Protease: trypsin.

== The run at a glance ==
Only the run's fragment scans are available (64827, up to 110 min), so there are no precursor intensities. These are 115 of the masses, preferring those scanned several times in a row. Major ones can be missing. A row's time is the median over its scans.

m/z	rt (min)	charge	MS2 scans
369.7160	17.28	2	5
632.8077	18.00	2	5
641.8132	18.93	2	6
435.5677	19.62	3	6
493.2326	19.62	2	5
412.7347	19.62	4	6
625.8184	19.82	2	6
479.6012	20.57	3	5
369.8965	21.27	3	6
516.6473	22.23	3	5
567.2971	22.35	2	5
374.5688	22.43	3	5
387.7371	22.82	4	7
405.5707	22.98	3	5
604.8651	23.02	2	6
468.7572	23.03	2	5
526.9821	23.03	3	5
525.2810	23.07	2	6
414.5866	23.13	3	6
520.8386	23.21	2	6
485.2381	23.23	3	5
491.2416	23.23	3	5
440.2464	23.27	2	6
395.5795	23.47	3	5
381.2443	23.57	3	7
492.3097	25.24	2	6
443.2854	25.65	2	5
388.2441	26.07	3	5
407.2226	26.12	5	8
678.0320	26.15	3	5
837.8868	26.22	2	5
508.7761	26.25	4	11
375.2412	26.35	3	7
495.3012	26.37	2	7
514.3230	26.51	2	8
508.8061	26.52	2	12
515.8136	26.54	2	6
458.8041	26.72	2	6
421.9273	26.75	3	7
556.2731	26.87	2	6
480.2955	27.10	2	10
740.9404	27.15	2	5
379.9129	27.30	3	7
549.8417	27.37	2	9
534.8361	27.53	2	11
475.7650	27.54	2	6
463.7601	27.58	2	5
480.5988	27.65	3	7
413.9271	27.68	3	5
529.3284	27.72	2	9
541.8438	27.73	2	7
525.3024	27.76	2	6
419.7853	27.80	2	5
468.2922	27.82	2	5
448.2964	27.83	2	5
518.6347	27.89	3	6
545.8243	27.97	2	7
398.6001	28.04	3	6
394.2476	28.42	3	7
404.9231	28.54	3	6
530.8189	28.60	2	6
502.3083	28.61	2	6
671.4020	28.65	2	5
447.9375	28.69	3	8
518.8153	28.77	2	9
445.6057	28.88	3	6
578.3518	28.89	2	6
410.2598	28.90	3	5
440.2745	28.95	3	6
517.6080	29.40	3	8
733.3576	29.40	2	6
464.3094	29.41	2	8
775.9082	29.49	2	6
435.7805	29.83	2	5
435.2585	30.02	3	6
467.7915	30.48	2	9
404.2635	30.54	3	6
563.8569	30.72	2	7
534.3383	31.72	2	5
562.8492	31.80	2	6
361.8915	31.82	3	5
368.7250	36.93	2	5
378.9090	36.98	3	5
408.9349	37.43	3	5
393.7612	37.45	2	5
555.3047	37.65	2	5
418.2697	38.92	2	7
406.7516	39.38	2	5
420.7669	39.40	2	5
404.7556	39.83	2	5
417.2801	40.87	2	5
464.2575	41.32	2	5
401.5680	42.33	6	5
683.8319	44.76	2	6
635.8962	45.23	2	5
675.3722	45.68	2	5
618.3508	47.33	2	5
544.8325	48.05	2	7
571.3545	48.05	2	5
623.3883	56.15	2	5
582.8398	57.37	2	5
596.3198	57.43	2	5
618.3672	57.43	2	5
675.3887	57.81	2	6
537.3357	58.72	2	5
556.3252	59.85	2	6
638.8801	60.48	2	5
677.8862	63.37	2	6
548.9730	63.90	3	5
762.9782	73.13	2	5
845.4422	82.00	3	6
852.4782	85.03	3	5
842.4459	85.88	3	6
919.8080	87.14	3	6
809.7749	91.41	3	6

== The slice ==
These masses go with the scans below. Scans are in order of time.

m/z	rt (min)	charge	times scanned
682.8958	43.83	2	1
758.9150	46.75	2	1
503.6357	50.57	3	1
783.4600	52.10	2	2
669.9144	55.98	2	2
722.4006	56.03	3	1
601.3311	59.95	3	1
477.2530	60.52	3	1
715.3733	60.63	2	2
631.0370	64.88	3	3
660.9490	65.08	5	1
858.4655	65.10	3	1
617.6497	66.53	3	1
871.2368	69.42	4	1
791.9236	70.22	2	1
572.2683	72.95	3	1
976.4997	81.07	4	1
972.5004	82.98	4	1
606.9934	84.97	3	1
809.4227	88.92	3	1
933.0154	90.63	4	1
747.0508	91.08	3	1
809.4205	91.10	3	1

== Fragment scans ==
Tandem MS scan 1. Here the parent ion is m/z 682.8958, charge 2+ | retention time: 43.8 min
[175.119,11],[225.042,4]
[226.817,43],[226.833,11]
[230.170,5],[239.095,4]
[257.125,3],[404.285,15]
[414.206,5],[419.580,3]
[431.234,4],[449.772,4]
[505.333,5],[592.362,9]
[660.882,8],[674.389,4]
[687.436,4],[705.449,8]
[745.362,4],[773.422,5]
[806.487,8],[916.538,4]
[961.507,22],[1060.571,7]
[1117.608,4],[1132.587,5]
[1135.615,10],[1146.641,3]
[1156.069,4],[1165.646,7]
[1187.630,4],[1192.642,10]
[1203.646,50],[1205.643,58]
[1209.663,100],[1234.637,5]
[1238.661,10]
Rank 1: [TMTpro]-VTSLTQQQR
Est. probability: 99%
Peak annotations:
[175.119,11] "y1",[225.042,4] "n/a"
[226.817,43] "n/a",[226.833,11] "n/a"
[230.170,5] "n/a",[239.095,4] "n/a"
[257.125,3] "n/a",[404.285,15] "b1"
[414.206,5] "y3-NH3",[419.580,3] "n/a"
[431.234,4] "y3",[449.772,4] "n/a"
[505.333,5] "b2",[592.362,9] "b3"
[660.882,8] "n/a",[674.389,4] "parent-NH3^2"
[687.436,4] "b4-H2O",[705.449,8] "b4"
[745.362,4] "n/a",[773.422,5] "y6"
[806.487,8] "b5",[916.538,4] "b6-H2O"
[961.507,22] "y8",[1060.571,7] "n/a"
[1117.608,4] "n/a",[1132.587,5] "n/a"
[1135.615,10] "n/a",[1146.641,3] "n/a"
[1156.069,4] "n/a",[1165.646,7] "n/a"
[1187.630,4] "n/a",[1192.642,10] "n/a"
[1203.646,50] "n/a",[1205.643,58] "n/a"
[1209.663,100] "n/a",[1234.637,5] "n/a"
[1238.661,10] "n/a"

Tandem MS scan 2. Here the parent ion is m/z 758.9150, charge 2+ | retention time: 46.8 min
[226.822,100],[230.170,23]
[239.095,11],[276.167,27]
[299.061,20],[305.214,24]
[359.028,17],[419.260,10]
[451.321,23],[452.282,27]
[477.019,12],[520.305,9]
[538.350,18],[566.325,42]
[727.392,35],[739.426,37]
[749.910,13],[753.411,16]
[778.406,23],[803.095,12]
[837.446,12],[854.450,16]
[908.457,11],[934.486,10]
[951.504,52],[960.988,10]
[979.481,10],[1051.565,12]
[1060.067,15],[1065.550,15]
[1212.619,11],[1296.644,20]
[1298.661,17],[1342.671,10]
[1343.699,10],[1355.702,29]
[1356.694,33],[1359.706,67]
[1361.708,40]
Rank 1: [TMTpro]-FNPN[Deamidated]SNSK[TMTpro]
Est. probability: 99%
Peak annotations:
[226.822,100] "n/a",[230.170,23] "n/a"
[239.095,11] "n/a",[276.167,27] "n/a"
[299.061,20] "n/a",[305.214,24] "cleaved tag"
[359.028,17] "n/a",[419.260,10] "n/a"
[451.321,23] "y1",[452.282,27] "b1"
[477.019,12] "n/a",[520.305,9] "n/a"
[538.350,18] "y2",[566.325,42] "b2"
[727.392,35] "n/a",[739.426,37] "y4"
[749.910,13] "parent-H2O^2",[753.411,16] "n/a"
[778.406,23] "b4",[803.095,12] "n/a"
[837.446,12] "n/a",[854.450,16] "y5"
[908.457,11] "n/a",[934.486,10] "y6-NH3"
[951.504,52] "y6",[960.988,10] "n/a"
[979.481,10] "b6",[1051.565,12] "n/a"
[1060.067,15] "n/a",[1065.550,15] "y7"
[1212.619,11] "n/a",[1296.644,20] "n/a"
[1298.661,17] "n/a",[1342.671,10] "n/a"
[1343.699,10] "n/a",[1355.702,29] "n/a"
[1356.694,33] "n/a",[1359.706,67] "n/a"
[1361.708,40] "n/a"

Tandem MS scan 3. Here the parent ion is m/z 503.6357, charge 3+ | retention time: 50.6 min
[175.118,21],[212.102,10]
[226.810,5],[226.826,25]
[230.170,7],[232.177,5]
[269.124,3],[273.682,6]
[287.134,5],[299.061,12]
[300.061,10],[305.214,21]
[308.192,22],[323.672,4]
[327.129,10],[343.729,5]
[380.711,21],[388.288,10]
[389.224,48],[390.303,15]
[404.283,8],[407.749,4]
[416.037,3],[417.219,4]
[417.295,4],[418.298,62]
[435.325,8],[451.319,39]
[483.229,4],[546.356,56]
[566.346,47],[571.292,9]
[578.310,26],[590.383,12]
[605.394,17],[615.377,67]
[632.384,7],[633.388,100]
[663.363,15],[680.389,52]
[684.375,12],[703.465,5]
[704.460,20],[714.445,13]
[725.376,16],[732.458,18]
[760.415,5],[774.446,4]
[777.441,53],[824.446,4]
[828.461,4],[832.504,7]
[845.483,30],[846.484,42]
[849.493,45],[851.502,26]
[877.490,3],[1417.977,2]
Rank 1: [TMTpro]-LQSVPNDK[TMTpro]
Est. probability: 99%
Peak annotations:
[175.118,21] "n/a",[212.102,10] "internal PN"
[226.810,5] "n/a",[226.826,25] "n/a"
[230.170,7] "n/a",[232.177,5] "n/a"
[269.124,3] "n/a",[273.682,6] "n/a"
[287.134,5] "n/a",[299.061,12] "n/a"
[300.061,10] "n/a",[305.214,21] "cleaved tag"
[308.192,22] "n/a",[323.672,4] "n/a"
[327.129,10] "internal PND",[343.729,5] "n/a"
[380.711,21] "y4-NH3^2",[388.288,10] "n/a"
[389.224,48] "y4^2",[390.303,15] "a1"
[404.283,8] "n/a",[407.749,4] "n/a"
[416.037,3] "n/a",[417.219,4] "n/a"
[417.295,4] "n/a",[418.298,62] "b1"
[435.325,8] "n/a",[451.319,39] "y1"
[483.229,4] "n/a",[546.356,56] "b2"
[566.346,47] "y2",[571.292,9] "n/a"
[578.310,26] "n/a",[590.383,12] "n/a"
[605.394,17] "a3",[615.377,67] "b3-H2O"
[632.384,7] "n/a",[633.388,100] "b3"
[663.363,15] "y3-NH3",[680.389,52] "y3"
[684.375,12] "n/a",[703.465,5] "n/a"
[704.460,20] "a4",[714.445,13] "b4-H2O"
[725.376,16] "n/a",[732.458,18] "b4"
[760.415,5] "y4-NH3",[774.446,4] "n/a"
[777.441,53] "y4",[824.446,4] "n/a"
[828.461,4] "n/a",[832.504,7] "n/a"
[845.483,30] "n/a",[846.484,42] "n/a"
[849.493,45] "n/a",[851.502,26] "n/a"
[877.490,3] "n/a",[1417.977,2] "n/a"

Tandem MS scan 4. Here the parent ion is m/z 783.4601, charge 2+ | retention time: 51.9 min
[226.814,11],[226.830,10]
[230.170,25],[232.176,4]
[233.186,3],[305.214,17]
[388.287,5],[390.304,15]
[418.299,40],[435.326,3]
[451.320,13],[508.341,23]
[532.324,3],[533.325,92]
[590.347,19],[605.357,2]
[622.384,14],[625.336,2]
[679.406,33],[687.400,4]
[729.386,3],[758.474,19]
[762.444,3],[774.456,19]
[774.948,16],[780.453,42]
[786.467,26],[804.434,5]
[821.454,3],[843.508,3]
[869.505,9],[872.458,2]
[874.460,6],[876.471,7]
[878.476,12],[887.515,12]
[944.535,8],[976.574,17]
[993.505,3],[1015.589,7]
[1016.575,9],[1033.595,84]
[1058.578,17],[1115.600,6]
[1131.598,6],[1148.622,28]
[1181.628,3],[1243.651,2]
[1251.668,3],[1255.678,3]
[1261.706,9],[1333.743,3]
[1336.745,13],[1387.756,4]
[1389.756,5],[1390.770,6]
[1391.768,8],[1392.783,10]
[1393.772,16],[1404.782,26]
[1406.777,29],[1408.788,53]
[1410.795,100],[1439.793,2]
Rank 1: [TMTpro]-LDGPVTGNGK[TMTpro]
Est. probability: 99%
Peak annotations:
[226.814,11] "n/a",[226.830,10] "n/a"
[230.170,25] "n/a",[232.176,4] "n/a"
[233.186,3] "n/a",[305.214,17] "cleaved tag"
[388.287,5] "n/a",[390.304,15] "a1"
[418.299,40] "b1",[435.326,3] "n/a"
[451.320,13] "y1",[508.341,23] "y2"
[532.324,3] "n/a",[533.325,92] "b2"
[590.347,19] "b3",[605.357,2] "y3-NH3"
[622.384,14] "y3",[625.336,2] "n/a"
[679.406,33] "y4",[687.400,4] "b4"
[729.386,3] "n/a",[758.474,19] "a5"
[762.444,3] "y5-H2O",[774.456,19] "parent-H2O^2"
[774.948,16] "parent-NH3^2",[780.453,42] "y5"
[786.467,26] "b5",[804.434,5] "n/a"
[821.454,3] "n/a",[843.508,3] "n/a"
[869.505,9] "b6-H2O",[872.458,2] "n/a"
[874.460,6] "n/a",[876.471,7] "n/a"
[878.476,12] "n/a",[887.515,12] "b6"
[944.535,8] "b7",[976.574,17] "y7"
[993.505,3] "n/a",[1015.589,7] "y8-H2O"
[1016.575,9] "y8-NH3",[1033.595,84] "y8"
[1058.578,17] "b8",[1115.600,6] "b9"
[1131.598,6] "y9-NH3",[1148.622,28] "y9"
[1181.628,3] "n/a",[1243.651,2] "n/a"
[1251.668,3] "n/a",[1255.678,3] "n/a"
[1261.706,9] "n/a",[1333.743,3] "n/a"
[1336.745,13] "n/a",[1387.756,4] "n/a"
[1389.756,5] "n/a",[1390.770,6] "n/a"
[1391.768,8] "n/a",[1392.783,10] "n/a"
[1393.772,16] "n/a",[1404.782,26] "n/a"
[1406.777,29] "n/a",[1408.788,53] "n/a"
[1410.795,100] "n/a",[1439.793,2] "n/a"

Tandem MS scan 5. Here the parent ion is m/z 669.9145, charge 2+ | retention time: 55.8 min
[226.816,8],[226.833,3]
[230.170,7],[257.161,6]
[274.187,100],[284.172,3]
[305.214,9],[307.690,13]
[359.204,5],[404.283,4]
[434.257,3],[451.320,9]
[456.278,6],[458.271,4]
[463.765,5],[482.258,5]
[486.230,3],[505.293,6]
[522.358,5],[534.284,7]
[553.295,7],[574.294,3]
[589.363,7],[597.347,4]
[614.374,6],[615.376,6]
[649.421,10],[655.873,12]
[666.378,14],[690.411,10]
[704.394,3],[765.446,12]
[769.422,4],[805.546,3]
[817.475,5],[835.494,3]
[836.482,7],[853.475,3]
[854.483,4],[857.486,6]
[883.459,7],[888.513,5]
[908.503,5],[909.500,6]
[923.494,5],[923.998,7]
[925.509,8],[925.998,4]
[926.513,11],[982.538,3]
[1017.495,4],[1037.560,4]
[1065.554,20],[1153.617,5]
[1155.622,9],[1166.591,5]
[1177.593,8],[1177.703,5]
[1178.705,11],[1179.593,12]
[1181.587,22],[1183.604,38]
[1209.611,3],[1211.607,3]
Rank 1: [TMTpro]-NDLGLAK[TMTpro]
Est. probability: 40%
Peak annotations:
[226.816,8] "n/a",[226.833,3] "n/a"
[230.170,7] "n/a",[257.161,6] "n/a"
[274.187,100] "n/a",[284.172,3] "n/a"
[305.214,9] "cleaved tag",[307.690,13] "n/a"
[359.204,5] "n/a",[404.283,4] "n/a"
[434.257,3] "n/a",[451.320,9] "y1"
[456.278,6] "n/a",[458.271,4] "n/a"
[463.765,5] "n/a",[482.258,5] "n/a"
[486.230,3] "n/a",[505.293,6] "n/a"
[522.358,5] "y2",[534.284,7] "b2"
[553.295,7] "n/a",[574.294,3] "n/a"
[589.363,7] "n/a",[597.347,4] "n/a"
[614.374,6] "n/a",[615.376,6] "n/a"
[649.421,10] "n/a",[655.873,12] "n/a"
[666.378,14] "n/a",[690.411,10] "n/a"
[704.394,3] "b4",[765.446,12] "n/a"
[769.422,4] "n/a",[805.546,3] "y5"
[817.475,5] "b5",[835.494,3] "n/a"
[836.482,7] "n/a",[853.475,3] "n/a"
[854.483,4] "n/a",[857.486,6] "n/a"
[883.459,7] "n/a",[888.513,5] "b6"
[908.503,5] "n/a",[909.500,6] "n/a"
[923.494,5] "n/a",[923.998,7] "n/a"
[925.509,8] "n/a",[925.998,4] "n/a"
[926.513,11] "n/a",[982.538,3] "n/a"
[1017.495,4] "n/a",[1037.560,4] "n/a"
[1065.554,20] "n/a",[1153.617,5] "n/a"
[1155.622,9] "n/a",[1166.591,5] "n/a"
[1177.593,8] "n/a",[1177.703,5] "n/a"
[1178.705,11] "n/a",[1179.593,12] "n/a"
[1181.587,22] "n/a",[1183.604,38] "n/a"
[1209.611,3] "n/a",[1211.607,3] "n/a"
Likely interfering peptide: [TMTpro]-VGGATYQVPVDVRPSR, charge 3, m/z 669.04; its peaks: y3 359.20, b4 589.36, y5 614.37, b5 690.41, b6 853.48

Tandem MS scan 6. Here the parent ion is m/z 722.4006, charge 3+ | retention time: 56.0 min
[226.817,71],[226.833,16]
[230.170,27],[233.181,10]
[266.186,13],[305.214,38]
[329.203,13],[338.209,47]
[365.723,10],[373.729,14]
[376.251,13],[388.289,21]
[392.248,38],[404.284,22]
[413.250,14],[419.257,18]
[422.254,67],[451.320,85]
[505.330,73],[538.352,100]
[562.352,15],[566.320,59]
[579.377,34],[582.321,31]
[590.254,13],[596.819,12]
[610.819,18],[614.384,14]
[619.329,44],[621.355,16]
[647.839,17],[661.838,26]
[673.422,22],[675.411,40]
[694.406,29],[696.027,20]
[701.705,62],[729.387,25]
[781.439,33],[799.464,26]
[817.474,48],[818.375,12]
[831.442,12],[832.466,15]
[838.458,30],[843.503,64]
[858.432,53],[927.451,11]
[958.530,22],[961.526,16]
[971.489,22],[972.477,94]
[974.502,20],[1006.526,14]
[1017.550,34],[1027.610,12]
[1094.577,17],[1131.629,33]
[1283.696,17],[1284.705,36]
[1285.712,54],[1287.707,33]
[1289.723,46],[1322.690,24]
Rank 1: [TMTpro]-SIPAGSYNIDPAHSK[TMTpro]
Est. probability: 99%
Peak annotations:
[226.817,71] "n/a",[226.833,16] "n/a"
[230.170,27] "n/a",[233.181,10] "n/a"
[266.186,13] "n/a",[305.214,38] "cleaved tag"
[329.203,13] "y3-H2O^2",[338.209,47] "y3^2"
[365.723,10] "n/a",[373.729,14] "y4^2"
[376.251,13] "n/a",[388.289,21] "n/a"
[392.248,38] "b1",[404.284,22] "n/a"
[413.250,14] "y5-H2O^2",[419.257,18] "n/a"
[422.254,67] "y5^2",[451.320,85] "y1"
[505.330,73] "b2",[538.352,100] "y2"
[562.352,15] "n/a",[566.320,59] "n/a"
[579.377,34] "n/a",[582.321,31] "n/a"
[590.254,13] "internal PAGSYN",[596.819,12] "n/a"
[610.819,18] "n/a",[614.384,14] "n/a"
[619.329,44] "n/a",[621.355,16] "n/a"
[647.839,17] "n/a",[661.838,26] "n/a"
[673.422,22] "b4",[675.411,40] "y3"
[694.406,29] "n/a",[696.027,20] "n/a"
[701.705,62] "n/a",[729.387,25] "n/a"
[781.439,33] "n/a",[799.464,26] "b6-H2O"
[817.474,48] "b6",[818.375,12] "n/a"
[831.442,12] "n/a",[832.466,15] "n/a"
[838.458,30] "n/a",[843.503,64] "y5"
[858.432,53] "n/a",[927.451,11] "n/a"
[958.530,22] "y6",[961.526,16] "n/a"
[971.489,22] "n/a",[972.477,94] "n/a"
[974.502,20] "n/a",[1006.526,14] "n/a"
[1017.550,34] "n/a",[1027.610,12] "n/a"
[1094.577,17] "b8",[1131.629,33] "n/a"
[1283.696,17] "n/a",[1284.705,36] "n/a"
[1285.712,54] "n/a",[1287.707,33] "n/a"
[1289.723,46] "n/a",[1322.690,24] "b10"

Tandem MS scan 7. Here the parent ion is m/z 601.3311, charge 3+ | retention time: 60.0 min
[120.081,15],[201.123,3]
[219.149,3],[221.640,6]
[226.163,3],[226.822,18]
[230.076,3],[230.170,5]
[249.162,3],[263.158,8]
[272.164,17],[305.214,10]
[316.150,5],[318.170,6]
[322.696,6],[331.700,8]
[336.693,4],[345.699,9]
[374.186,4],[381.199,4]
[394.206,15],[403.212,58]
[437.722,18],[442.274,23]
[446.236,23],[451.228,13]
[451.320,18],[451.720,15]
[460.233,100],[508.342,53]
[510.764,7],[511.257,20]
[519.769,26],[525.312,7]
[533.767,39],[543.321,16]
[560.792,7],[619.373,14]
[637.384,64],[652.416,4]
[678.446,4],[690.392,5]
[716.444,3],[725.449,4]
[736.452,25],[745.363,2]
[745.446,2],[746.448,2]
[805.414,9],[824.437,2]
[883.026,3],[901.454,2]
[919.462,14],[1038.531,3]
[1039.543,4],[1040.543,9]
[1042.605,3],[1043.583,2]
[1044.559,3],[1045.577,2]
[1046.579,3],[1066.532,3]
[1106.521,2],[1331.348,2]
Rank 1: [TMTpro]-HTFDNFVEGK[TMTpro]
Est. probability: 99%
Peak annotations:
[120.081,15] "F immonium",[201.123,3] "n/a"
[219.149,3] "n/a",[221.640,6] "b1^2"
[226.163,3] "y1^2",[226.822,18] "n/a"
[230.076,3] "internal DN",[230.170,5] "n/a"
[249.162,3] "n/a",[263.158,8] "b2-H2O^2"
[272.164,17] "b2^2",[305.214,10] "cleaved tag"
[316.150,5] "n/a",[318.170,6] "n/a"
[322.696,6] "n/a",[331.700,8] "n/a"
[336.693,4] "b3-H2O^2",[345.699,9] "b3^2"
[374.186,4] "n/a",[381.199,4] "n/a"
[394.206,15] "b4-H2O^2",[403.212,58] "b4^2"
[437.722,18] "n/a",[442.274,23] "b1"
[446.236,23] "n/a",[451.228,13] "b5-H2O^2"
[451.320,18] "y1",[451.720,15] "b5-NH3^2"
[460.233,100] "b5^2",[508.342,53] "y2"
[510.764,7] "n/a",[511.257,20] "n/a"
[519.769,26] "n/a",[525.312,7] "b2-H2O"
[533.767,39] "b6^2",[543.321,16] "b2"
[560.792,7] "n/a",[619.373,14] "y3-H2O"
[637.384,64] "y3",[652.416,4] "n/a"
[678.446,4] "n/a",[690.392,5] "b3"
[716.444,3] "n/a",[725.449,4] "n/a"
[736.452,25] "y4",[745.363,2] "n/a"
[745.446,2] "n/a",[746.448,2] "n/a"
[805.414,9] "b4",[824.437,2] "n/a"
[883.026,3] "n/a",[901.454,2] "b5-H2O"
[919.462,14] "b5",[1038.531,3] "a6"
[1039.543,4] "n/a",[1040.543,9] "n/a"
[1042.605,3] "n/a",[1043.583,2] "n/a"
[1044.559,3] "n/a",[1045.577,2] "n/a"
[1046.579,3] "n/a",[1066.532,3] "b6"
[1106.521,2] "n/a",[1331.348,2] "n/a"

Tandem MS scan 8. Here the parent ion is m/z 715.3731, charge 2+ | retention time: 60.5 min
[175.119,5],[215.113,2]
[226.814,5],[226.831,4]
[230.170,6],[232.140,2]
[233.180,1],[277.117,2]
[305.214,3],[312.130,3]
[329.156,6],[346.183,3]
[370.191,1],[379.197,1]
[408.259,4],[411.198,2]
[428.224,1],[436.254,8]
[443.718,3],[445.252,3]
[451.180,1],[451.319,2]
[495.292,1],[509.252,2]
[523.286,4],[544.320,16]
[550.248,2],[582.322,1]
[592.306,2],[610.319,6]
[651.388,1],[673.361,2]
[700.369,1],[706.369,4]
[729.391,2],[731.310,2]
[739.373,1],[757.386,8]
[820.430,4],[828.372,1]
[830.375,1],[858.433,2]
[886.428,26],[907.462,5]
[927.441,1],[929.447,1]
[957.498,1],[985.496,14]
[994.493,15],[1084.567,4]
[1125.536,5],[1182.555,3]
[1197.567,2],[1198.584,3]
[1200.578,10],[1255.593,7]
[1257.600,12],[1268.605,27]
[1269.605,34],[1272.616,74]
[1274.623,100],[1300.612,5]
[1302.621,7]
Rank 1: [TMTpro]-MSSFEVVNGR
Est. probability: 99%
Peak annotations:
[175.119,5] "y1",[215.113,2] "y2-NH3"
[226.814,5] "n/a",[226.831,4] "n/a"
[230.170,6] "n/a",[232.140,2] "y2"
[233.180,1] "n/a",[277.117,2] "n/a"
[305.214,3] "cleaved tag",[312.130,3] "n/a"
[329.156,6] "y3-NH3",[346.183,3] "y3"
[370.191,1] "n/a",[379.197,1] "n/a"
[408.259,4] "a1",[411.198,2] "n/a"
[428.224,1] "y4-NH3",[436.254,8] "b1"
[443.718,3] "n/a",[445.252,3] "y4"
[451.180,1] "internal SSFE",[451.319,2] "n/a"
[495.292,1] "a2",[509.252,2] "n/a"
[523.286,4] "b2",[544.320,16] "y5"
[550.248,2] "n/a",[582.322,1] "a3"
[592.306,2] "b3-H2O",[610.319,6] "b3"
[651.388,1] "n/a",[673.361,2] "y6"
[700.369,1] "n/a",[706.369,4] "parent-H2O^2"
[729.391,2] "a4",[731.310,2] "n/a"
[739.373,1] "b4-H2O",[757.386,8] "b4"
[820.430,4] "y7",[828.372,1] "n/a"
[830.375,1] "n/a",[858.433,2] "a5"
[886.428,26] "b5",[907.462,5] "y8"
[927.441,1] "n/a",[929.447,1] "n/a"
[957.498,1] "a6",[985.496,14] "b6"
[994.493,15] "y9",[1084.567,4] "b7"
[1125.536,5] "n/a",[1182.555,3] "n/a"
[1197.567,2] "n/a",[1198.584,3] "n/a"
[1200.578,10] "n/a",[1255.593,7] "n/a"
[1257.600,12] "n/a",[1268.605,27] "n/a"
[1269.605,34] "n/a",[1272.616,74] "n/a"
[1274.623,100] "n/a",[1300.612,5] "n/a"
[1302.621,7] "n/a"

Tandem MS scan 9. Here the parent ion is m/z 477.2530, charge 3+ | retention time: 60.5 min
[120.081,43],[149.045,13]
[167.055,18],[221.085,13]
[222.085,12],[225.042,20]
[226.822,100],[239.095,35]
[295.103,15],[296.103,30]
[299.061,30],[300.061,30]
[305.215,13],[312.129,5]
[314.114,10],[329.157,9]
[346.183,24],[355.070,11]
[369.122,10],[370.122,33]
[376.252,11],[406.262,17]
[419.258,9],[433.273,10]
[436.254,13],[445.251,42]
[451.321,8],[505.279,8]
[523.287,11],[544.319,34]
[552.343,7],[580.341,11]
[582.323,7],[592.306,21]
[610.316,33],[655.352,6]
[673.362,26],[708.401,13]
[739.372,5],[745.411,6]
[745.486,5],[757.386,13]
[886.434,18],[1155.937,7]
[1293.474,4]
The same neutral mass as scan 8, in a different charge state and at about the same time. Shared peaks include scan 8's b2, b3, b4, b5, y3, y4, y5 and y6.
Rank 1: [TMTpro]-MSSFEVVNGR
Est. probability: 99%
Peak annotations:
[120.081,43] "F immonium",[149.045,13] "n/a"
[167.055,18] "n/a",[221.085,13] "n/a"
[222.085,12] "n/a",[225.042,20] "n/a"
[226.822,100] "n/a",[239.095,35] "n/a"
[295.103,15] "n/a",[296.103,30] "n/a"
[299.061,30] "n/a",[300.061,30] "n/a"
[305.215,13] "cleaved tag",[312.129,5] "n/a"
[314.114,10] "n/a",[329.157,9] "y3-NH3"
[346.183,24] "y3",[355.070,11] "n/a"
[369.122,10] "n/a",[370.122,33] "n/a"
[376.252,11] "n/a",[406.262,17] "n/a"
[419.258,9] "n/a",[433.273,10] "n/a"
[436.254,13] "b1",[445.251,42] "y4"
[451.321,8] "n/a",[505.279,8] "b2-H2O"
[523.287,11] "b2",[544.319,34] "y5"
[552.343,7] "n/a",[580.341,11] "n/a"
[582.323,7] "a3",[592.306,21] "b3-H2O"
[610.316,33] "b3",[655.352,6] "y6-H2O"
[673.362,26] "y6",[708.401,13] "n/a"
[739.372,5] "b4-H2O",[745.411,6] "n/a"
[745.486,5] "n/a",[757.386,13] "b4"
[886.434,18] "b5",[1155.937,7] "n/a"
[1293.474,4] "n/a"

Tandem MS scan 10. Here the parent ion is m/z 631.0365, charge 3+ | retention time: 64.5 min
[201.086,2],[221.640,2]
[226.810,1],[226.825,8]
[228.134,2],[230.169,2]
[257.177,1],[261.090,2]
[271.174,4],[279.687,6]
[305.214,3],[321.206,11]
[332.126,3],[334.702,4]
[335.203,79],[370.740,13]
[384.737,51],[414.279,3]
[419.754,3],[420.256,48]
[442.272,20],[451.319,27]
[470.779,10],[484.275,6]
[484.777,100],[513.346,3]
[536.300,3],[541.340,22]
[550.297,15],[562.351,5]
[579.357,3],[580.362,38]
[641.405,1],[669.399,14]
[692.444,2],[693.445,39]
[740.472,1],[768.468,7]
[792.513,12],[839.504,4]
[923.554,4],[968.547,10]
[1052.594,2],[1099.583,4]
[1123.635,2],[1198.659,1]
Rank 1: [TMTpro]-HVQVAEMVIEK[TMTpro]
Est. probability: 99%
Peak annotations:
[201.086,2] "internal AE",[221.640,2] "b1^2"
[226.810,1] "n/a",[226.825,8] "n/a"
[228.134,2] "internal VQ",[230.169,2] "n/a"
[257.177,1] "n/a",[261.090,2] "internal EM"
[271.174,4] "b2^2",[279.687,6] "n/a"
[305.214,3] "cleaved tag",[321.206,11] "n/a"
[332.126,3] "internal AEM",[334.702,4] "n/a"
[335.203,79] "b3^2",[370.740,13] "n/a"
[384.737,51] "b4^2",[414.279,3] "a1"
[419.754,3] "n/a",[420.256,48] "b5^2"
[442.272,20] "b1",[451.319,27] "y1"
[470.779,10] "n/a",[484.275,6] "n/a"
[484.777,100] "b6^2",[513.346,3] "a2"
[536.300,3] "n/a",[541.340,22] "b2"
[550.297,15] "b7^2",[562.351,5] "y2-H2O"
[579.357,3] "n/a",[580.362,38] "y2"
[641.405,1] "a3",[669.399,14] "b3"
[692.444,2] "n/a",[693.445,39] "y3"
[740.472,1] "a4",[768.468,7] "b4"
[792.513,12] "y4",[839.504,4] "b5"
[923.554,4] "y5",[968.547,10] "b6"
[1052.594,2] "y6",[1099.583,4] "b7"
[1123.635,2] "y7",[1198.659,1] "b8"

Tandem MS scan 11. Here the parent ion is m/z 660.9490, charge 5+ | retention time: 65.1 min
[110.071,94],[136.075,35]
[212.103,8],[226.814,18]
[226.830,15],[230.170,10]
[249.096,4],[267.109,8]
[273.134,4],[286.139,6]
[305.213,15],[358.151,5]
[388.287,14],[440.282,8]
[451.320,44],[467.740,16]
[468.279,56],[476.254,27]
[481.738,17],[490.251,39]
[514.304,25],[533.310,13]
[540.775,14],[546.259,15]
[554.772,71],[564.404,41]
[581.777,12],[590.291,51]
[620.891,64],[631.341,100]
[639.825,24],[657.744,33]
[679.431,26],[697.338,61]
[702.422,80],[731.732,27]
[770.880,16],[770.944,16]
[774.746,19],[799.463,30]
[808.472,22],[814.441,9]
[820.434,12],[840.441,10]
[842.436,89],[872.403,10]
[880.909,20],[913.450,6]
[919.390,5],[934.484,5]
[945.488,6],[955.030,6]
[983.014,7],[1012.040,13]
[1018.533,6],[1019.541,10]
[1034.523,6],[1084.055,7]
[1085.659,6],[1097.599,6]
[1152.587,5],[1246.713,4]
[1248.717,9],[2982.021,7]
Rank 1: [TMTpro]-YYPNHEAVDFYGHYK[TMTpro]EDIK[TMTpro]
Est. probability: 99%
Peak annotations:
[110.071,94] "H immonium",[136.075,35] "Y immonium"
[212.103,8] "internal PN",[226.814,18] "n/a"
[226.830,15] "n/a",[230.170,10] "n/a"
[249.096,4] "internal HE-H2O",[267.109,8] "internal HE"
[273.134,4] "n/a",[286.139,6] "internal AVD"
[305.213,15] "cleaved tag",[358.151,5] "internal YGH"
[388.287,14] "n/a",[440.282,8] "a1"
[451.320,44] "y1",[467.740,16] "n/a"
[468.279,56] "b1",[476.254,27] "n/a"
[481.738,17] "b5-NH3^2",[490.251,39] "b5^2"
[514.304,25] "y7^3",[533.310,13] "y8^3"
[540.775,14] "n/a",[546.259,15] "b6-NH3^2"
[554.772,71] "b6^2",[564.404,41] "y2"
[581.777,12] "b7-NH3^2",[590.291,51] "b7^2"
[620.891,64] "y5^2",[631.341,100] "b2"
[639.825,24] "b8^2",[657.744,33] "n/a"
[679.431,26] "y3",[697.338,61] "b9^2"
[702.422,80] "y6^2",[731.732,27] "y13^3"
[770.880,16] "n/a",[770.944,16] "n/a"
[774.746,19] "y14^3",[799.463,30] "y8^2"
[808.472,22] "y4",[814.441,9] "a4"
[820.434,12] "y15^3",[840.441,10] "internal YK[TMTpro]ED"
[842.436,89] "b4",[872.403,10] "b12-NH3^2"
[880.909,20] "b12^2",[913.450,6] "n/a"
[919.390,5] "n/a",[934.484,5] "n/a"
[945.488,6] "n/a",[955.030,6] "n/a"
[983.014,7] "n/a",[1012.040,13] "y11^2"
[1018.533,6] "n/a",[1019.541,10] "n/a"
[1034.523,6] "n/a",[1084.055,7] "n/a"
[1085.659,6] "n/a",[1097.599,6] "n/a"
[1152.587,5] "n/a",[1246.713,4] "n/a"
[1248.717,9] "n/a",[2982.021,7] "n/a"

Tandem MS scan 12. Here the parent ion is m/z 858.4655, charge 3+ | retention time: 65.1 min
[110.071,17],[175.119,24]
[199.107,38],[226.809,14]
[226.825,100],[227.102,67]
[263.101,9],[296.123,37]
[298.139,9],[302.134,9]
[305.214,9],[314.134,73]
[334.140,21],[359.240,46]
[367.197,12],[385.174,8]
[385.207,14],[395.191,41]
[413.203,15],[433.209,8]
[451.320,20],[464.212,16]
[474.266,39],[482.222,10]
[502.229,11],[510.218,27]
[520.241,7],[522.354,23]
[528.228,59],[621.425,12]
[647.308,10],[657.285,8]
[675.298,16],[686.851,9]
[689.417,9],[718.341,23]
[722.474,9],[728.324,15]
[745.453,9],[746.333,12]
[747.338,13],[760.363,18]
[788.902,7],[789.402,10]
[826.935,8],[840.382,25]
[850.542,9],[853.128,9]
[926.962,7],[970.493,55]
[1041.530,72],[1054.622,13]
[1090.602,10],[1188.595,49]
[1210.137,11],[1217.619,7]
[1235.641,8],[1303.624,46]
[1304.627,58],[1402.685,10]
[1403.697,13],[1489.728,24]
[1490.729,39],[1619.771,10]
Rank 1: [Acetyl]-VDK[TMTpro]SQETTHFGFQTVAK[TMTpro]
Est. probability: 90%
Peak annotations:
[110.071,17] "H immonium",[175.119,24] "n/a"
[199.107,38] "n/a",[226.809,14] "n/a"
[226.825,100] "n/a",[227.102,67] "n/a"
[263.101,9] "n/a",[296.123,37] "n/a"
[298.139,9] "n/a",[302.134,9] "n/a"
[305.214,9] "cleaved tag",[314.134,73] "n/a"
[334.140,21] "n/a",[359.240,46] "n/a"
[367.197,12] "n/a",[385.174,8] "n/a"
[385.207,14] "n/a",[395.191,41] "n/a"
[413.203,15] "n/a",[433.209,8] "n/a"
[451.320,20] "y1",[464.212,16] "n/a"
[474.266,39] "n/a",[482.222,10] "n/a"
[502.229,11] "n/a",[510.218,27] "n/a"
[520.241,7] "n/a",[522.354,23] "y2"
[528.228,59] "n/a",[621.425,12] "y3"
[647.308,10] "n/a",[657.285,8] "n/a"
[675.298,16] "n/a",[686.851,9] "b9^2"
[689.417,9] "b3",[718.341,23] "n/a"
[722.474,9] "y4",[728.324,15] "n/a"
[745.453,9] "n/a",[746.333,12] "n/a"
[747.338,13] "n/a",[760.363,18] "n/a"
[788.902,7] "b11^2",[789.402,10] "b11^2+i"
[826.935,8] "y12-NH3^2",[840.382,25] "n/a"
[850.542,9] "y5",[853.128,9] "n/a"
[926.962,7] "n/a",[970.493,55] "n/a"
[1041.530,72] "n/a",[1054.622,13] "y7"
[1090.602,10] "n/a",[1188.595,49] "n/a"
[1210.137,11] "n/a",[1217.619,7] "n/a"
[1235.641,8] "b8",[1303.624,46] "n/a"
[1304.627,58] "n/a",[1402.685,10] "n/a"
[1403.697,13] "n/a",[1489.728,24] "n/a"
[1490.729,39] "n/a",[1619.771,10] "n/a"

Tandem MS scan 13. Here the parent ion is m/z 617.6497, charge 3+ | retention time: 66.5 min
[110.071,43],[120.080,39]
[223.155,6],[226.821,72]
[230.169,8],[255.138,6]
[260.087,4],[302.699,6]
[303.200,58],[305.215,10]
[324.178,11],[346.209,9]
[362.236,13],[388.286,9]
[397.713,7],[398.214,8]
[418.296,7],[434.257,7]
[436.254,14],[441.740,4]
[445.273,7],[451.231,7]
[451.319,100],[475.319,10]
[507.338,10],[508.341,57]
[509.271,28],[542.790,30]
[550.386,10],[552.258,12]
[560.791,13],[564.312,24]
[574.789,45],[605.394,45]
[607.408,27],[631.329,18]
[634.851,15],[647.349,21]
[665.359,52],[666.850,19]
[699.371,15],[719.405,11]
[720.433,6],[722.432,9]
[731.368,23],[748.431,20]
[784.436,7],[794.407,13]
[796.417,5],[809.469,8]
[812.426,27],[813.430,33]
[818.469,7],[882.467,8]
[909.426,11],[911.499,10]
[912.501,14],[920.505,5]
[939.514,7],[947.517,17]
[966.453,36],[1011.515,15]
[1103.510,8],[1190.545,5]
Rank 1: [TMTpro]-LGWSHGDQ[Deamidated]EIFTR
Est. probability: 99%
Peak annotations:
[110.071,43] "H immonium",[120.080,39] "F immonium"
[223.155,6] "n/a",[226.821,72] "n/a"
[230.169,8] "n/a",[255.138,6] "n/a"
[260.087,4] "n/a",[302.699,6] "n/a"
[303.200,58] "n/a",[305.215,10] "cleaved tag"
[324.178,11] "y5-H2O^2",[346.209,9] "n/a"
[362.236,13] "n/a",[388.286,9] "n/a"
[397.713,7] "n/a",[398.214,8] "n/a"
[418.296,7] "b1",[434.257,7] "n/a"
[436.254,14] "n/a",[441.740,4] "n/a"
[445.273,7] "n/a",[451.231,7] "n/a"
[451.319,100] "n/a",[475.319,10] "b2"
[507.338,10] "n/a",[508.341,57] "n/a"
[509.271,28] "n/a",[542.790,30] "n/a"
[550.386,10] "n/a",[552.258,12] "y9^2"
[560.791,13] "n/a",[564.312,24] "n/a"
[574.789,45] "n/a",[605.394,45] "n/a"
[607.408,27] "n/a",[631.329,18] "n/a"
[634.851,15] "n/a",[647.349,21] "y5-H2O"
[665.359,52] "y5",[666.850,19] "n/a"
[699.371,15] "n/a",[719.405,11] "n/a"
[720.433,6] "a4",[722.432,9] "n/a"
[731.368,23] "n/a",[748.431,20] "b4"
[784.436,7] "n/a",[794.407,13] "y6"
[796.417,5] "n/a",[809.469,8] "n/a"
[812.426,27] "n/a",[813.430,33] "n/a"
[818.469,7] "n/a",[882.467,8] "n/a"
[909.426,11] "y7",[911.499,10] "n/a"
[912.501,14] "n/a",[920.505,5] "n/a"
[939.514,7] "n/a",[947.517,17] "n/a"
[966.453,36] "y8",[1011.515,15] "n/a"
[1103.510,8] "y9",[1190.545,5] "y10"

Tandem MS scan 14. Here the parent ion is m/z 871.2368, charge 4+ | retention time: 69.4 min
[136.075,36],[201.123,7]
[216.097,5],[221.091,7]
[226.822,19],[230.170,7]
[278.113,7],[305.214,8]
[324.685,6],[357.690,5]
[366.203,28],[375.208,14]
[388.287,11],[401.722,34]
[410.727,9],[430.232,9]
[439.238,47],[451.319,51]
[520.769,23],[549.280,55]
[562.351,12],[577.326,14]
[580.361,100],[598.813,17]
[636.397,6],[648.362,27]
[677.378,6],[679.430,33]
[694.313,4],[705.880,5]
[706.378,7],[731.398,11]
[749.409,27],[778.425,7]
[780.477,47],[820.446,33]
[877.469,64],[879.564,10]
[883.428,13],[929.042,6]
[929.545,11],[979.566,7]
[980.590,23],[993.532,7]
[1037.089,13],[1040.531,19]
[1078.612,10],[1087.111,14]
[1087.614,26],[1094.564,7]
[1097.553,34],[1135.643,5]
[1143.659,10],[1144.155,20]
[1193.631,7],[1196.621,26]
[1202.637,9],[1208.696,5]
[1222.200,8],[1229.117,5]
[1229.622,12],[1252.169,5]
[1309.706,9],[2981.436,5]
Rank 1: [TMTpro]-GTNATAGYGVITNTTDK[TMTpro]EVTVTVEK[TMTpro]
Est. probability: 99%
Peak annotations:
[136.075,36] "Y immonium",[201.123,7] "internal VT"
[216.097,5] "internal TN",[221.091,7] "internal GY"
[226.822,19] "n/a",[230.170,7] "n/a"
[278.113,7] "internal GYG",[305.214,8] "cleaved tag"
[324.685,6] "n/a",[357.690,5] "n/a"
[366.203,28] "n/a",[375.208,14] "n/a"
[388.287,11] "n/a",[401.722,34] "n/a"
[410.727,9] "n/a",[430.232,9] "internal ITNT"
[439.238,47] "n/a",[451.319,51] "y1"
[520.769,23] "n/a",[549.280,55] "n/a"
[562.351,12] "y2-H2O",[577.326,14] "b3"
[580.361,100] "y2",[598.813,17] "n/a"
[636.397,6] "n/a",[648.362,27] "b4"
[677.378,6] "internal DK[TMTpro]E",[679.430,33] "y3"
[694.313,4] "n/a",[705.880,5] "n/a"
[706.378,7] "n/a",[731.398,11] "b5-H2O"
[749.409,27] "b5",[778.425,7] "internal TDK[TMTpro]E"
[780.477,47] "y4",[820.446,33] "b6"
[877.469,64] "b7",[879.564,10] "n/a"
[883.428,13] "n/a",[929.042,6] "y11^2"
[929.545,11] "y11^2+i",[979.566,7] "y12^2"
[980.590,23] "y6",[993.532,7] "n/a"
[1037.089,13] "n/a",[1040.531,19] "b8"
[1078.612,10] "n/a",[1087.111,14] "y14^2"
[1087.614,26] "y14^2+i",[1094.564,7] "n/a"
[1097.553,34] "b9",[1135.643,5] "n/a"
[1143.659,10] "y15^2",[1144.155,20] "y15^2+i"
[1193.631,7] "b18-NH3^2",[1196.621,26] "b10"
[1202.637,9] "n/a",[1208.696,5] "y8"
[1222.200,8] "n/a",[1229.117,5] "n/a"
[1229.622,12] "n/a",[1252.169,5] "n/a"
[1309.706,9] "b11",[2981.436,5] "n/a"

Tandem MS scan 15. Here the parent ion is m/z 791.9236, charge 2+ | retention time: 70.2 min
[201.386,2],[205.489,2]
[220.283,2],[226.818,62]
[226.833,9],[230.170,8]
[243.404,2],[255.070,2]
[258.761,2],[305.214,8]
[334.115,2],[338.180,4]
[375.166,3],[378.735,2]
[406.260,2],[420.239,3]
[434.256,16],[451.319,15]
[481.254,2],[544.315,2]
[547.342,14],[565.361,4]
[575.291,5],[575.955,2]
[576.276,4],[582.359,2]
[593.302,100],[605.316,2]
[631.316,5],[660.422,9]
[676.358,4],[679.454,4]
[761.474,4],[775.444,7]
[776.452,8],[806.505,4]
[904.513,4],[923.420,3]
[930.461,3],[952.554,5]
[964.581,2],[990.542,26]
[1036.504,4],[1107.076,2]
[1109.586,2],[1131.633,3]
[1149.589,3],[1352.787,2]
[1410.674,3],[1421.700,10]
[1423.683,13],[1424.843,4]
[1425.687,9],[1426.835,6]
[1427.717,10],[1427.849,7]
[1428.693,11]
Rank 1: [TMTpro]-ELLTNDPFSSR
Est. probability: 99%
Peak annotations:
[201.386,2] "n/a",[205.489,2] "n/a"
[220.283,2] "n/a",[226.818,62] "n/a"
[226.833,9] "n/a",[230.170,8] "n/a"
[243.404,2] "n/a",[255.070,2] "n/a"
[258.761,2] "n/a",[305.214,8] "cleaved tag"
[334.115,2] "n/a",[338.180,4] "n/a"
[375.166,3] "n/a",[378.735,2] "n/a"
[406.260,2] "a1",[420.239,3] "n/a"
[434.256,16] "b1",[451.319,15] "n/a"
[481.254,2] "n/a",[544.315,2] "n/a"
[547.342,14] "b2",[565.361,4] "n/a"
[575.291,5] "n/a",[575.955,2] "n/a"
[576.276,4] "y5-NH3",[582.359,2] "n/a"
[593.302,100] "y5",[605.316,2] "n/a"
[631.316,5] "n/a",[660.422,9] "b3"
[676.358,4] "n/a",[679.454,4] "n/a"
[761.474,4] "b4",[775.444,7] "n/a"
[776.452,8] "n/a",[806.505,4] "n/a"
[904.513,4] "n/a",[923.420,3] "y8"
[930.461,3] "n/a",[952.554,5] "n/a"
[964.581,2] "n/a",[990.542,26] "b6"
[1036.504,4] "y9",[1107.076,2] "n/a"
[1109.586,2] "n/a",[1131.633,3] "n/a"
[1149.589,3] "y10",[1352.787,2] "n/a"
[1410.674,3] "n/a",[1421.700,10] "n/a"
[1423.683,13] "n/a",[1424.843,4] "n/a"
[1425.687,9] "n/a",[1426.835,6] "n/a"
[1427.717,10] "n/a",[1427.849,7] "n/a"
[1428.693,11] "n/a"

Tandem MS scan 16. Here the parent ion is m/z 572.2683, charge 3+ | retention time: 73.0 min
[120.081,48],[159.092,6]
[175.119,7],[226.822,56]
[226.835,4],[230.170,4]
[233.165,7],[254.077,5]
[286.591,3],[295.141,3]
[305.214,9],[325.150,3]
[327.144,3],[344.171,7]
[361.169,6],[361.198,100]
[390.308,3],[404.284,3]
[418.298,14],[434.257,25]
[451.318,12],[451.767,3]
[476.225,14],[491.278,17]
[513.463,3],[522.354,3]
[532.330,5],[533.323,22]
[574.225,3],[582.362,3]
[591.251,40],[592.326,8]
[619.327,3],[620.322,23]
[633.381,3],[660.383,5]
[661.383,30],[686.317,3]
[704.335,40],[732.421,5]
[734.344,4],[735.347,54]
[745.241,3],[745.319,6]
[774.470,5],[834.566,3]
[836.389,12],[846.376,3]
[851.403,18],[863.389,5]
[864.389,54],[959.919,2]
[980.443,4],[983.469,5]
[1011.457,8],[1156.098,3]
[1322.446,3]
Rank 1: [TMTpro]-EGEDEFLDDWR
Est. probability: 99%
Peak annotations:
[120.081,48] "F immonium",[159.092,6] "W immonium"
[175.119,7] "y1",[226.822,56] "n/a"
[226.835,4] "n/a",[230.170,4] "n/a"
[233.165,7] "n/a",[254.077,5] "n/a"
[286.591,3] "n/a",[295.141,3] "n/a"
[305.214,9] "cleaved tag",[325.150,3] "n/a"
[327.144,3] "n/a",[344.171,7] "y2-NH3"
[361.169,6] "n/a",[361.198,100] "y2"
[390.308,3] "n/a",[404.284,3] "n/a"
[418.298,14] "n/a",[434.257,25] "b1"
[451.318,12] "n/a",[451.767,3] "n/a"
[476.225,14] "y3",[491.278,17] "b2"
[513.463,3] "n/a",[522.354,3] "n/a"
[532.330,5] "n/a",[533.323,22] "n/a"
[574.225,3] "y4-NH3",[582.362,3] "n/a"
[591.251,40] "y4",[592.326,8] "a3"
[619.327,3] "n/a",[620.322,23] "b3"
[633.381,3] "n/a",[660.383,5] "n/a"
[661.383,30] "n/a",[686.317,3] "n/a"
[704.335,40] "y5",[732.421,5] "n/a"
[734.344,4] "n/a",[735.347,54] "b4"
[745.241,3] "n/a",[745.319,6] "n/a"
[774.470,5] "n/a",[834.566,3] "n/a"
[836.389,12] "a5",[846.376,3] "b5-H2O"
[851.403,18] "y6",[863.389,5] "n/a"
[864.389,54] "b5",[959.919,2] "n/a"
[980.443,4] "y7",[983.469,5] "a6"
[1011.457,8] "b6",[1156.098,3] "n/a"
[1322.446,3] "n/a"

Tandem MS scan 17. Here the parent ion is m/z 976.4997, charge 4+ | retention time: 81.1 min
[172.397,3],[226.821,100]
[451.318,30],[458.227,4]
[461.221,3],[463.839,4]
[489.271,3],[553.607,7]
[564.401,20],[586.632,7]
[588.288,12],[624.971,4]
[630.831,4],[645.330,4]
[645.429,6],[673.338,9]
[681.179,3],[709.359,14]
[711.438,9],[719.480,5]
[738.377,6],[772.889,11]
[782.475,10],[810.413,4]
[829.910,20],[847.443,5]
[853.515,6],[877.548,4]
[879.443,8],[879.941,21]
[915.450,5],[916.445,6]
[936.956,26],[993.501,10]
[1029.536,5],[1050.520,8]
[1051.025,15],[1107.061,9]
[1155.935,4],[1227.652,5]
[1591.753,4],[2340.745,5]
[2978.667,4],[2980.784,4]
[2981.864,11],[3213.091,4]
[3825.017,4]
Rank 1: [TMTpro]-EAEGSHIM[Oxidation]LGAQNVDLNLSGAFTGETSAAM[Oxidation]LK[TMTpro]
Est. probability: 99%
Peak annotations:
[172.397,3] "n/a",[226.821,100] "n/a"
[451.318,30] "y1",[458.227,4] "b6^2"
[461.221,3] "n/a",[463.839,4] "n/a"
[489.271,3] "n/a",[553.607,7] "n/a"
[564.401,20] "y2",[586.632,7] "n/a"
[588.288,12] "b8^2",[624.971,4] "n/a"
[630.831,4] "n/a",[645.330,4] "n/a"
[645.429,6] "n/a",[673.338,9] "b10^2"
[681.179,3] "n/a",[709.359,14] "n/a"
[711.438,9] "y3",[719.480,5] "n/a"
[738.377,6] "n/a",[772.889,11] "b12^2"
[782.475,10] "y4",[810.413,4] "n/a"
[829.910,20] "b13^2",[847.443,5] "n/a"
[853.515,6] "y5",[877.548,4] "n/a"
[879.443,8] "b14^2",[879.941,21] "n/a"
[915.450,5] "b6",[916.445,6] "n/a"
[936.956,26] "b15^2",[993.501,10] "b16^2"
[1029.536,5] "n/a",[1050.520,8] "b17^2"
[1051.025,15] "b17^2+i",[1107.061,9] "b18^2"
[1155.935,4] "n/a",[1227.652,5] "y9"
[1591.753,4] "n/a",[2340.745,5] "n/a"
[2978.667,4] "n/a",[2980.784,4] "n/a"
[2981.864,11] "n/a",[3213.091,4] "n/a"
[3825.017,4] "n/a"

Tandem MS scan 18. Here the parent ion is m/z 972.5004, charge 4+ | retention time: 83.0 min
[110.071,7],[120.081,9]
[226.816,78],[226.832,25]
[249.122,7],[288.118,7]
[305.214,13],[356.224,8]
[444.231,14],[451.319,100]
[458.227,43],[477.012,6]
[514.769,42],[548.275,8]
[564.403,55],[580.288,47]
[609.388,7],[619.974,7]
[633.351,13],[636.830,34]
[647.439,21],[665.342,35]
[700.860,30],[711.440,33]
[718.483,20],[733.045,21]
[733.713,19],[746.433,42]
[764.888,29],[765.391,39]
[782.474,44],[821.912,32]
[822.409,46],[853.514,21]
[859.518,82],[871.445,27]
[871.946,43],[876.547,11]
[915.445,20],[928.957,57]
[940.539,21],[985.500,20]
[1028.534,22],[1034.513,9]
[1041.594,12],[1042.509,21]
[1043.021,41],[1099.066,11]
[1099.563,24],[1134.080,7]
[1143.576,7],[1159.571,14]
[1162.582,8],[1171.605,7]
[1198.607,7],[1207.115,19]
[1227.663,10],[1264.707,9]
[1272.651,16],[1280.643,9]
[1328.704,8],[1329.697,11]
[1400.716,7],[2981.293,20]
Against scan 17, this peptide measures about 16.00 Da lighter. Recurring here: that scan's b6, b6^2, y1, y2, y3, y4, y5 and y9. Moved by the same mass, divided by the ion's charge: scan 17's b8^2 to 580.29, b10^2 to 665.34, b12^2 to 764.89, b13^2 to 821.91, b14^2 to 871.45.
Rank 1: [TMTpro]-EAEGSHIMLGAQNVDLNLSGAFTGETSAAM[Oxidation]LK[TMTpro]
Est. probability: 99%
Peak annotations:
[110.071,7] "H immonium",[120.081,9] "F immonium"
[226.816,78] "n/a",[226.832,25] "n/a"
[249.122,7] "internal FT",[288.118,7] "internal TGE"
[305.214,13] "cleaved tag",[356.224,8] "y3^2"
[444.231,14] "n/a",[451.319,100] "y1"
[458.227,43] "b6^2",[477.012,6] "n/a"
[514.769,42] "b7^2",[548.275,8] "n/a"
[564.403,55] "y2",[580.288,47] "b8^2"
[609.388,7] "n/a",[619.974,7] "n/a"
[633.351,13] "n/a",[636.830,34] "b9^2"
[647.439,21] "y3-CH4SO",[665.342,35] "b10^2"
[700.860,30] "b11^2",[711.440,33] "y3"
[718.483,20] "n/a",[733.045,21] "n/a"
[733.713,19] "n/a",[746.433,42] "n/a"
[764.888,29] "b12^2",[765.391,39] "y12-NH3^2"
[782.474,44] "y4",[821.912,32] "b13^2"
[822.409,46] "b13^2+i",[853.514,21] "y5"
[859.518,82] "n/a",[871.445,27] "b14^2"
[871.946,43] "b14^2+i",[876.547,11] "y6-CH4SO"
[915.445,20] "b6",[928.957,57] "b15^2"
[940.539,21] "y6",[985.500,20] "b16^2"
[1028.534,22] "b7",[1034.513,9] "n/a"
[1041.594,12] "y7",[1042.509,21] "n/a"
[1043.021,41] "n/a",[1099.066,11] "b18^2"
[1099.563,24] "b18^2+i",[1134.080,7] "n/a"
[1143.576,7] "n/a",[1159.571,14] "b8"
[1162.582,8] "b20-NH3^2",[1171.605,7] "y20-NH3^2"
[1198.607,7] "n/a",[1207.115,19] "n/a"
[1227.663,10] "y9",[1264.707,9] "y10-CH4SO"
[1272.651,16] "b9",[1280.643,9] "n/a"
[1328.704,8] "y10",[1329.697,11] "y10+i"
[1400.716,7] "b11",[2981.293,20] "n/a"

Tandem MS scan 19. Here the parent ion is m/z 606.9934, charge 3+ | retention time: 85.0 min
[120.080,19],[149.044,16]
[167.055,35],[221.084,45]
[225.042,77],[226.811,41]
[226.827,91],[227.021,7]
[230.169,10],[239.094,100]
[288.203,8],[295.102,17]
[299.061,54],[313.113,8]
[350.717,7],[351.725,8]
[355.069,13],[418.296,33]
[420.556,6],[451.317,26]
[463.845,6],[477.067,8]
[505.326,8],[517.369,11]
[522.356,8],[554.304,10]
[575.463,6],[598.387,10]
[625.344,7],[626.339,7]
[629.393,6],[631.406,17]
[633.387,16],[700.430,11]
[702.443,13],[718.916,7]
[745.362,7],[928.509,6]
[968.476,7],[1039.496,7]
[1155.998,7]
Rank 1: [TMTpro]-LSQFADDLAHELR
Est. probability: 90%
Peak annotations:
[120.080,19] "F immonium",[149.044,16] "n/a"
[167.055,35] "n/a",[221.084,45] "n/a"
[225.042,77] "n/a",[226.811,41] "n/a"
[226.827,91] "n/a",[227.021,7] "n/a"
[230.169,10] "n/a",[239.094,100] "n/a"
[288.203,8] "y2",[295.102,17] "n/a"
[299.061,54] "n/a",[313.113,8] "n/a"
[350.717,7] "n/a",[351.725,8] "n/a"
[355.069,13] "n/a",[418.296,33] "b1"
[420.556,6] "n/a",[451.317,26] "n/a"
[463.845,6] "n/a",[477.067,8] "n/a"
[505.326,8] "b2",[517.369,11] "n/a"
[522.356,8] "n/a",[554.304,10] "y4"
[575.463,6] "n/a",[598.387,10] "n/a"
[625.344,7] "y5",[626.339,7] "n/a"
[629.393,6] "n/a",[631.406,17] "n/a"
[633.387,16] "b3",[700.430,11] "n/a"
[702.443,13] "n/a",[718.916,7] "n/a"
[745.362,7] "n/a",[928.509,6] "n/a"
[968.476,7] "y8",[1039.496,7] "y9"
[1155.998,7] "n/a"

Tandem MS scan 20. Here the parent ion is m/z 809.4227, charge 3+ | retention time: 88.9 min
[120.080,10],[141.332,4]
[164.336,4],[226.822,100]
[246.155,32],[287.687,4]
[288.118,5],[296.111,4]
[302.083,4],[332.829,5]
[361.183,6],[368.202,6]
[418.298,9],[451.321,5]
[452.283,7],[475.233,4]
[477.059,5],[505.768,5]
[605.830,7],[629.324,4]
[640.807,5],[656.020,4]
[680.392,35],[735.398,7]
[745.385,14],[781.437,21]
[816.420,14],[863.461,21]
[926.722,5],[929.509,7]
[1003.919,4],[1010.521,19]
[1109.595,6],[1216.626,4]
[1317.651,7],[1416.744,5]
Rank 1: [TMTpro]-LMGEQFVTGETIAEALAN[Deamidated]AR
Est. probability: 99%
Peak annotations:
[120.080,10] "F immonium",[141.332,4] "n/a"
[164.336,4] "n/a",[226.822,100] "n/a"
[246.155,32] "y2",[287.687,4] "n/a"
[288.118,5] "internal TGE",[296.111,4] "n/a"
[302.083,4] "n/a",[332.829,5] "n/a"
[361.183,6] "y3",[368.202,6] "n/a"
[418.298,9] "b1",[451.321,5] "n/a"
[452.283,7] "n/a",[475.233,4] "n/a"
[477.059,5] "n/a",[505.768,5] "n/a"
[605.830,7] "n/a",[629.324,4] "n/a"
[640.807,5] "n/a",[656.020,4] "n/a"
[680.392,35] "n/a",[735.398,7] "b4"
[745.385,14] "y7",[781.437,21] "n/a"
[816.420,14] "y8",[863.461,21] "b5"
[926.722,5] "n/a",[929.509,7] "y9"
[1003.919,4] "n/a",[1010.521,19] "b6"
[1109.595,6] "b7",[1216.626,4] "y12"
[1317.651,7] "y13",[1416.744,5] "y14"

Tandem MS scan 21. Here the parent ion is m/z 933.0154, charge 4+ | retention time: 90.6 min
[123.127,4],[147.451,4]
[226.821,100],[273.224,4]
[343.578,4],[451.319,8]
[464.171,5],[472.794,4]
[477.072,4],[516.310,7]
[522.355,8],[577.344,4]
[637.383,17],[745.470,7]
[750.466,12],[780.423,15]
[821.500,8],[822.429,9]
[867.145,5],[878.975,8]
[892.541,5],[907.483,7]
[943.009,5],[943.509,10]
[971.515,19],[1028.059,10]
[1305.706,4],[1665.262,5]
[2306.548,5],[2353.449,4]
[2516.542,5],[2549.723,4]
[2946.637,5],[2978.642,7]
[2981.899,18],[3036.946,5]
Rank 1: [TMTpro]-RTATPLSPNSANELGAGIVNAEAAVQAAIDAK[TMTpro]
Est. probability: 90%
Peak annotations:
[123.127,4] "n/a",[147.451,4] "n/a"
[226.821,100] "n/a",[273.224,4] "n/a"
[343.578,4] "n/a",[451.319,8] "y1"
[464.171,5] "n/a",[472.794,4] "b6^2"
[477.072,4] "n/a",[516.310,7] "b7^2"
[522.355,8] "y2",[577.344,4] "n/a"
[637.383,17] "y3",[745.470,7] "n/a"
[750.466,12] "y4",[780.423,15] "n/a"
[821.500,8] "y5",[822.429,9] "b13^2"
[867.145,5] "n/a",[878.975,8] "b14^2"
[892.541,5] "y6",[907.483,7] "b15^2"
[943.009,5] "b16^2",[943.509,10] "b16^2+i"
[971.515,19] "b17^2",[1028.059,10] "b18^2"
[1305.706,4] "b24^2",[1665.262,5] "n/a"
[2306.548,5] "n/a",[2353.449,4] "n/a"
[2516.542,5] "n/a",[2549.723,4] "n/a"
[2946.637,5] "n/a",[2978.642,7] "n/a"
[2981.899,18] "n/a",[3036.946,5] "n/a"

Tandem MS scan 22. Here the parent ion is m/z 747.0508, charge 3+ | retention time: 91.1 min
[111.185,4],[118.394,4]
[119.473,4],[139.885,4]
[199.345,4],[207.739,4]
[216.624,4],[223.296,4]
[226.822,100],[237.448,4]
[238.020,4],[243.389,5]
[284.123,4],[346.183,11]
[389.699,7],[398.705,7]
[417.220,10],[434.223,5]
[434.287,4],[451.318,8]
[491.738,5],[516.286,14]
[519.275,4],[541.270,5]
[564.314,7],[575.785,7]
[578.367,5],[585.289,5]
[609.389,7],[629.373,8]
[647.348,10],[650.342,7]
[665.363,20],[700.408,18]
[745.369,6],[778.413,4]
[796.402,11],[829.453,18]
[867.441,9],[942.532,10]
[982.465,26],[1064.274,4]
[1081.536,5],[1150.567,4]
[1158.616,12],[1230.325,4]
Rank 1: [TMTpro]-MGATMADVSELEAIVAGGGR
Est. probability: 99%
Peak annotations:
[111.185,4] "n/a",[118.394,4] "n/a"
[119.473,4] "n/a",[139.885,4] "n/a"
[199.345,4] "n/a",[207.739,4] "n/a"
[216.624,4] "n/a",[223.296,4] "n/a"
[226.822,100] "n/a",[237.448,4] "n/a"
[238.020,4] "n/a",[243.389,5] "n/a"
[284.123,4] "n/a",[346.183,11] "y4"
[389.699,7] "n/a",[398.705,7] "n/a"
[417.220,10] "y5",[434.223,5] "n/a"
[434.287,4] "n/a",[451.318,8] "n/a"
[491.738,5] "n/a",[516.286,14] "y6"
[519.275,4] "n/a",[541.270,5] "n/a"
[564.314,7] "b3",[575.785,7] "n/a"
[578.367,5] "n/a",[585.289,5] "n/a"
[609.389,7] "n/a",[629.373,8] "y7"
[647.348,10] "b4-H2O",[650.342,7] "n/a"
[665.363,20] "b4",[700.408,18] "y8"
[745.369,6] "n/a",[778.413,4] "n/a"
[796.402,11] "b5",[829.453,18] "y9"
[867.441,9] "b6",[942.532,10] "y10"
[982.465,26] "b7",[1064.274,4] "n/a"
[1081.536,5] "b8",[1150.567,4] "n/a"
[1158.616,12] "y12",[1230.325,4] "n/a"

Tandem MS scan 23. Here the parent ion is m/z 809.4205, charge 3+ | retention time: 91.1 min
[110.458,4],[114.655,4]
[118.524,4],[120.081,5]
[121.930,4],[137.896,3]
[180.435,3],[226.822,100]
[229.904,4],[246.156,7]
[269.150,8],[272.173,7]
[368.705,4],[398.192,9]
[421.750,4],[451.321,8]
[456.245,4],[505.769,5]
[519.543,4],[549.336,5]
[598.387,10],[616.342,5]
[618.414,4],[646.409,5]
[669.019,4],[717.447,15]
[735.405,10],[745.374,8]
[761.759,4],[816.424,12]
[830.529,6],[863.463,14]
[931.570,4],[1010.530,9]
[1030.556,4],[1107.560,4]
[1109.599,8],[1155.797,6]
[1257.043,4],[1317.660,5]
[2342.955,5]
The same precursor as scan 20, but 2 min later. Recurring here: scan 20's b4, b5, b6, b7, y2, y7, y8 and y13.
Rank 1: [TMTpro]-LMGEQFVTGETIAEALAN[Deamidated]AR
Est. probability: 95%
Peak annotations:
[110.458,4] "n/a",[114.655,4] "n/a"
[118.524,4] "n/a",[120.081,5] "F immonium"
[121.930,4] "n/a",[137.896,3] "n/a"
[180.435,3] "n/a",[226.822,100] "n/a"
[229.904,4] "n/a",[246.156,7] "y2"
[269.150,8] "n/a",[272.173,7] "n/a"
[368.705,4] "n/a",[398.192,9] "n/a"
[421.750,4] "n/a",[451.321,8] "n/a"
[456.245,4] "y9-H2O^2",[505.769,5] "n/a"
[519.543,4] "n/a",[549.336,5] "b2"
[598.387,10] "n/a",[616.342,5] "y6"
[618.414,4] "n/a",[646.409,5] "n/a"
[669.019,4] "n/a",[717.447,15] "n/a"
[735.405,10] "b4",[745.374,8] "y7"
[761.759,4] "n/a",[816.424,12] "y8"
[830.529,6] "n/a",[863.463,14] "b5"
[931.570,4] "n/a",[1010.530,9] "b6"
[1030.556,4] "y10",[1107.560,4] "n/a"
[1109.599,8] "b7",[1155.797,6] "n/a"
[1257.043,4] "n/a",[1317.660,5] "y13"
[2342.955,5] "n/a"

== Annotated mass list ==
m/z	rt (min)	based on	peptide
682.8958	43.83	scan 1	[TMTpro]-VTSLTQQQR
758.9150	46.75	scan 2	[TMTpro]-FNPN[Deamidated]SNSK[TMTpro]
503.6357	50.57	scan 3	[TMTpro]-LQSVPNDK[TMTpro]
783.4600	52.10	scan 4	[TMTpro]-LDGPVTGNGK[TMTpro]
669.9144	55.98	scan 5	[TMTpro]-NDLGLAK[TMTpro] (only a guess)
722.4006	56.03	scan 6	[TMTpro]-SIPAGSYNIDPAHSK[TMTpro]
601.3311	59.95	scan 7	[TMTpro]-HTFDNFVEGK[TMTpro]
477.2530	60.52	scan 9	[TMTpro]-MSSFEVVNGR
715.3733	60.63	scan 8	[TMTpro]-MSSFEVVNGR
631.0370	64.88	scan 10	[TMTpro]-HVQVAEMVIEK[TMTpro]
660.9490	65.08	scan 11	[TMTpro]-YYPNHEAVDFYGHYK[TMTpro]EDIK[TMTpro]
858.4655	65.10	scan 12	[Acetyl]-VDK[TMTpro]SQETTHFGFQTVAK[TMTpro]
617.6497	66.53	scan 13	[TMTpro]-LGWSHGDQ[Deamidated]EIFTR
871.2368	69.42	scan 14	[TMTpro]-GTNATAGYGVITNTTDK[TMTpro]EVTVTVEK[TMTpro]
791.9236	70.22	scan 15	[TMTpro]-ELLTNDPFSSR
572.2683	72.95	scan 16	[TMTpro]-EGEDEFLDDWR
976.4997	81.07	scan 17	[TMTpro]-EAEGSHIM[Oxidation]LGAQNVDLNLSGAFTGETSAAM[Oxidation]LK[TMTpro]
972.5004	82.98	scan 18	[TMTpro]-EAEGSHIMLGAQNVDLNLSGAFTGETSAAM[Oxidation]LK[TMTpro]
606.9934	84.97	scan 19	[TMTpro]-LSQFADDLAHELR
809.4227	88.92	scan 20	[TMTpro]-LMGEQFVTGETIAEALAN[Deamidated]AR
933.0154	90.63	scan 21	[TMTpro]-RTATPLSPNSANELGAGIVNAEAAVQAAIDAK[TMTpro]
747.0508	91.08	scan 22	[TMTpro]-MGATMADVSELEAIVAGGGR
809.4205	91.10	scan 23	[TMTpro]-LMGEQFVTGETIAEALAN[Deamidated]AR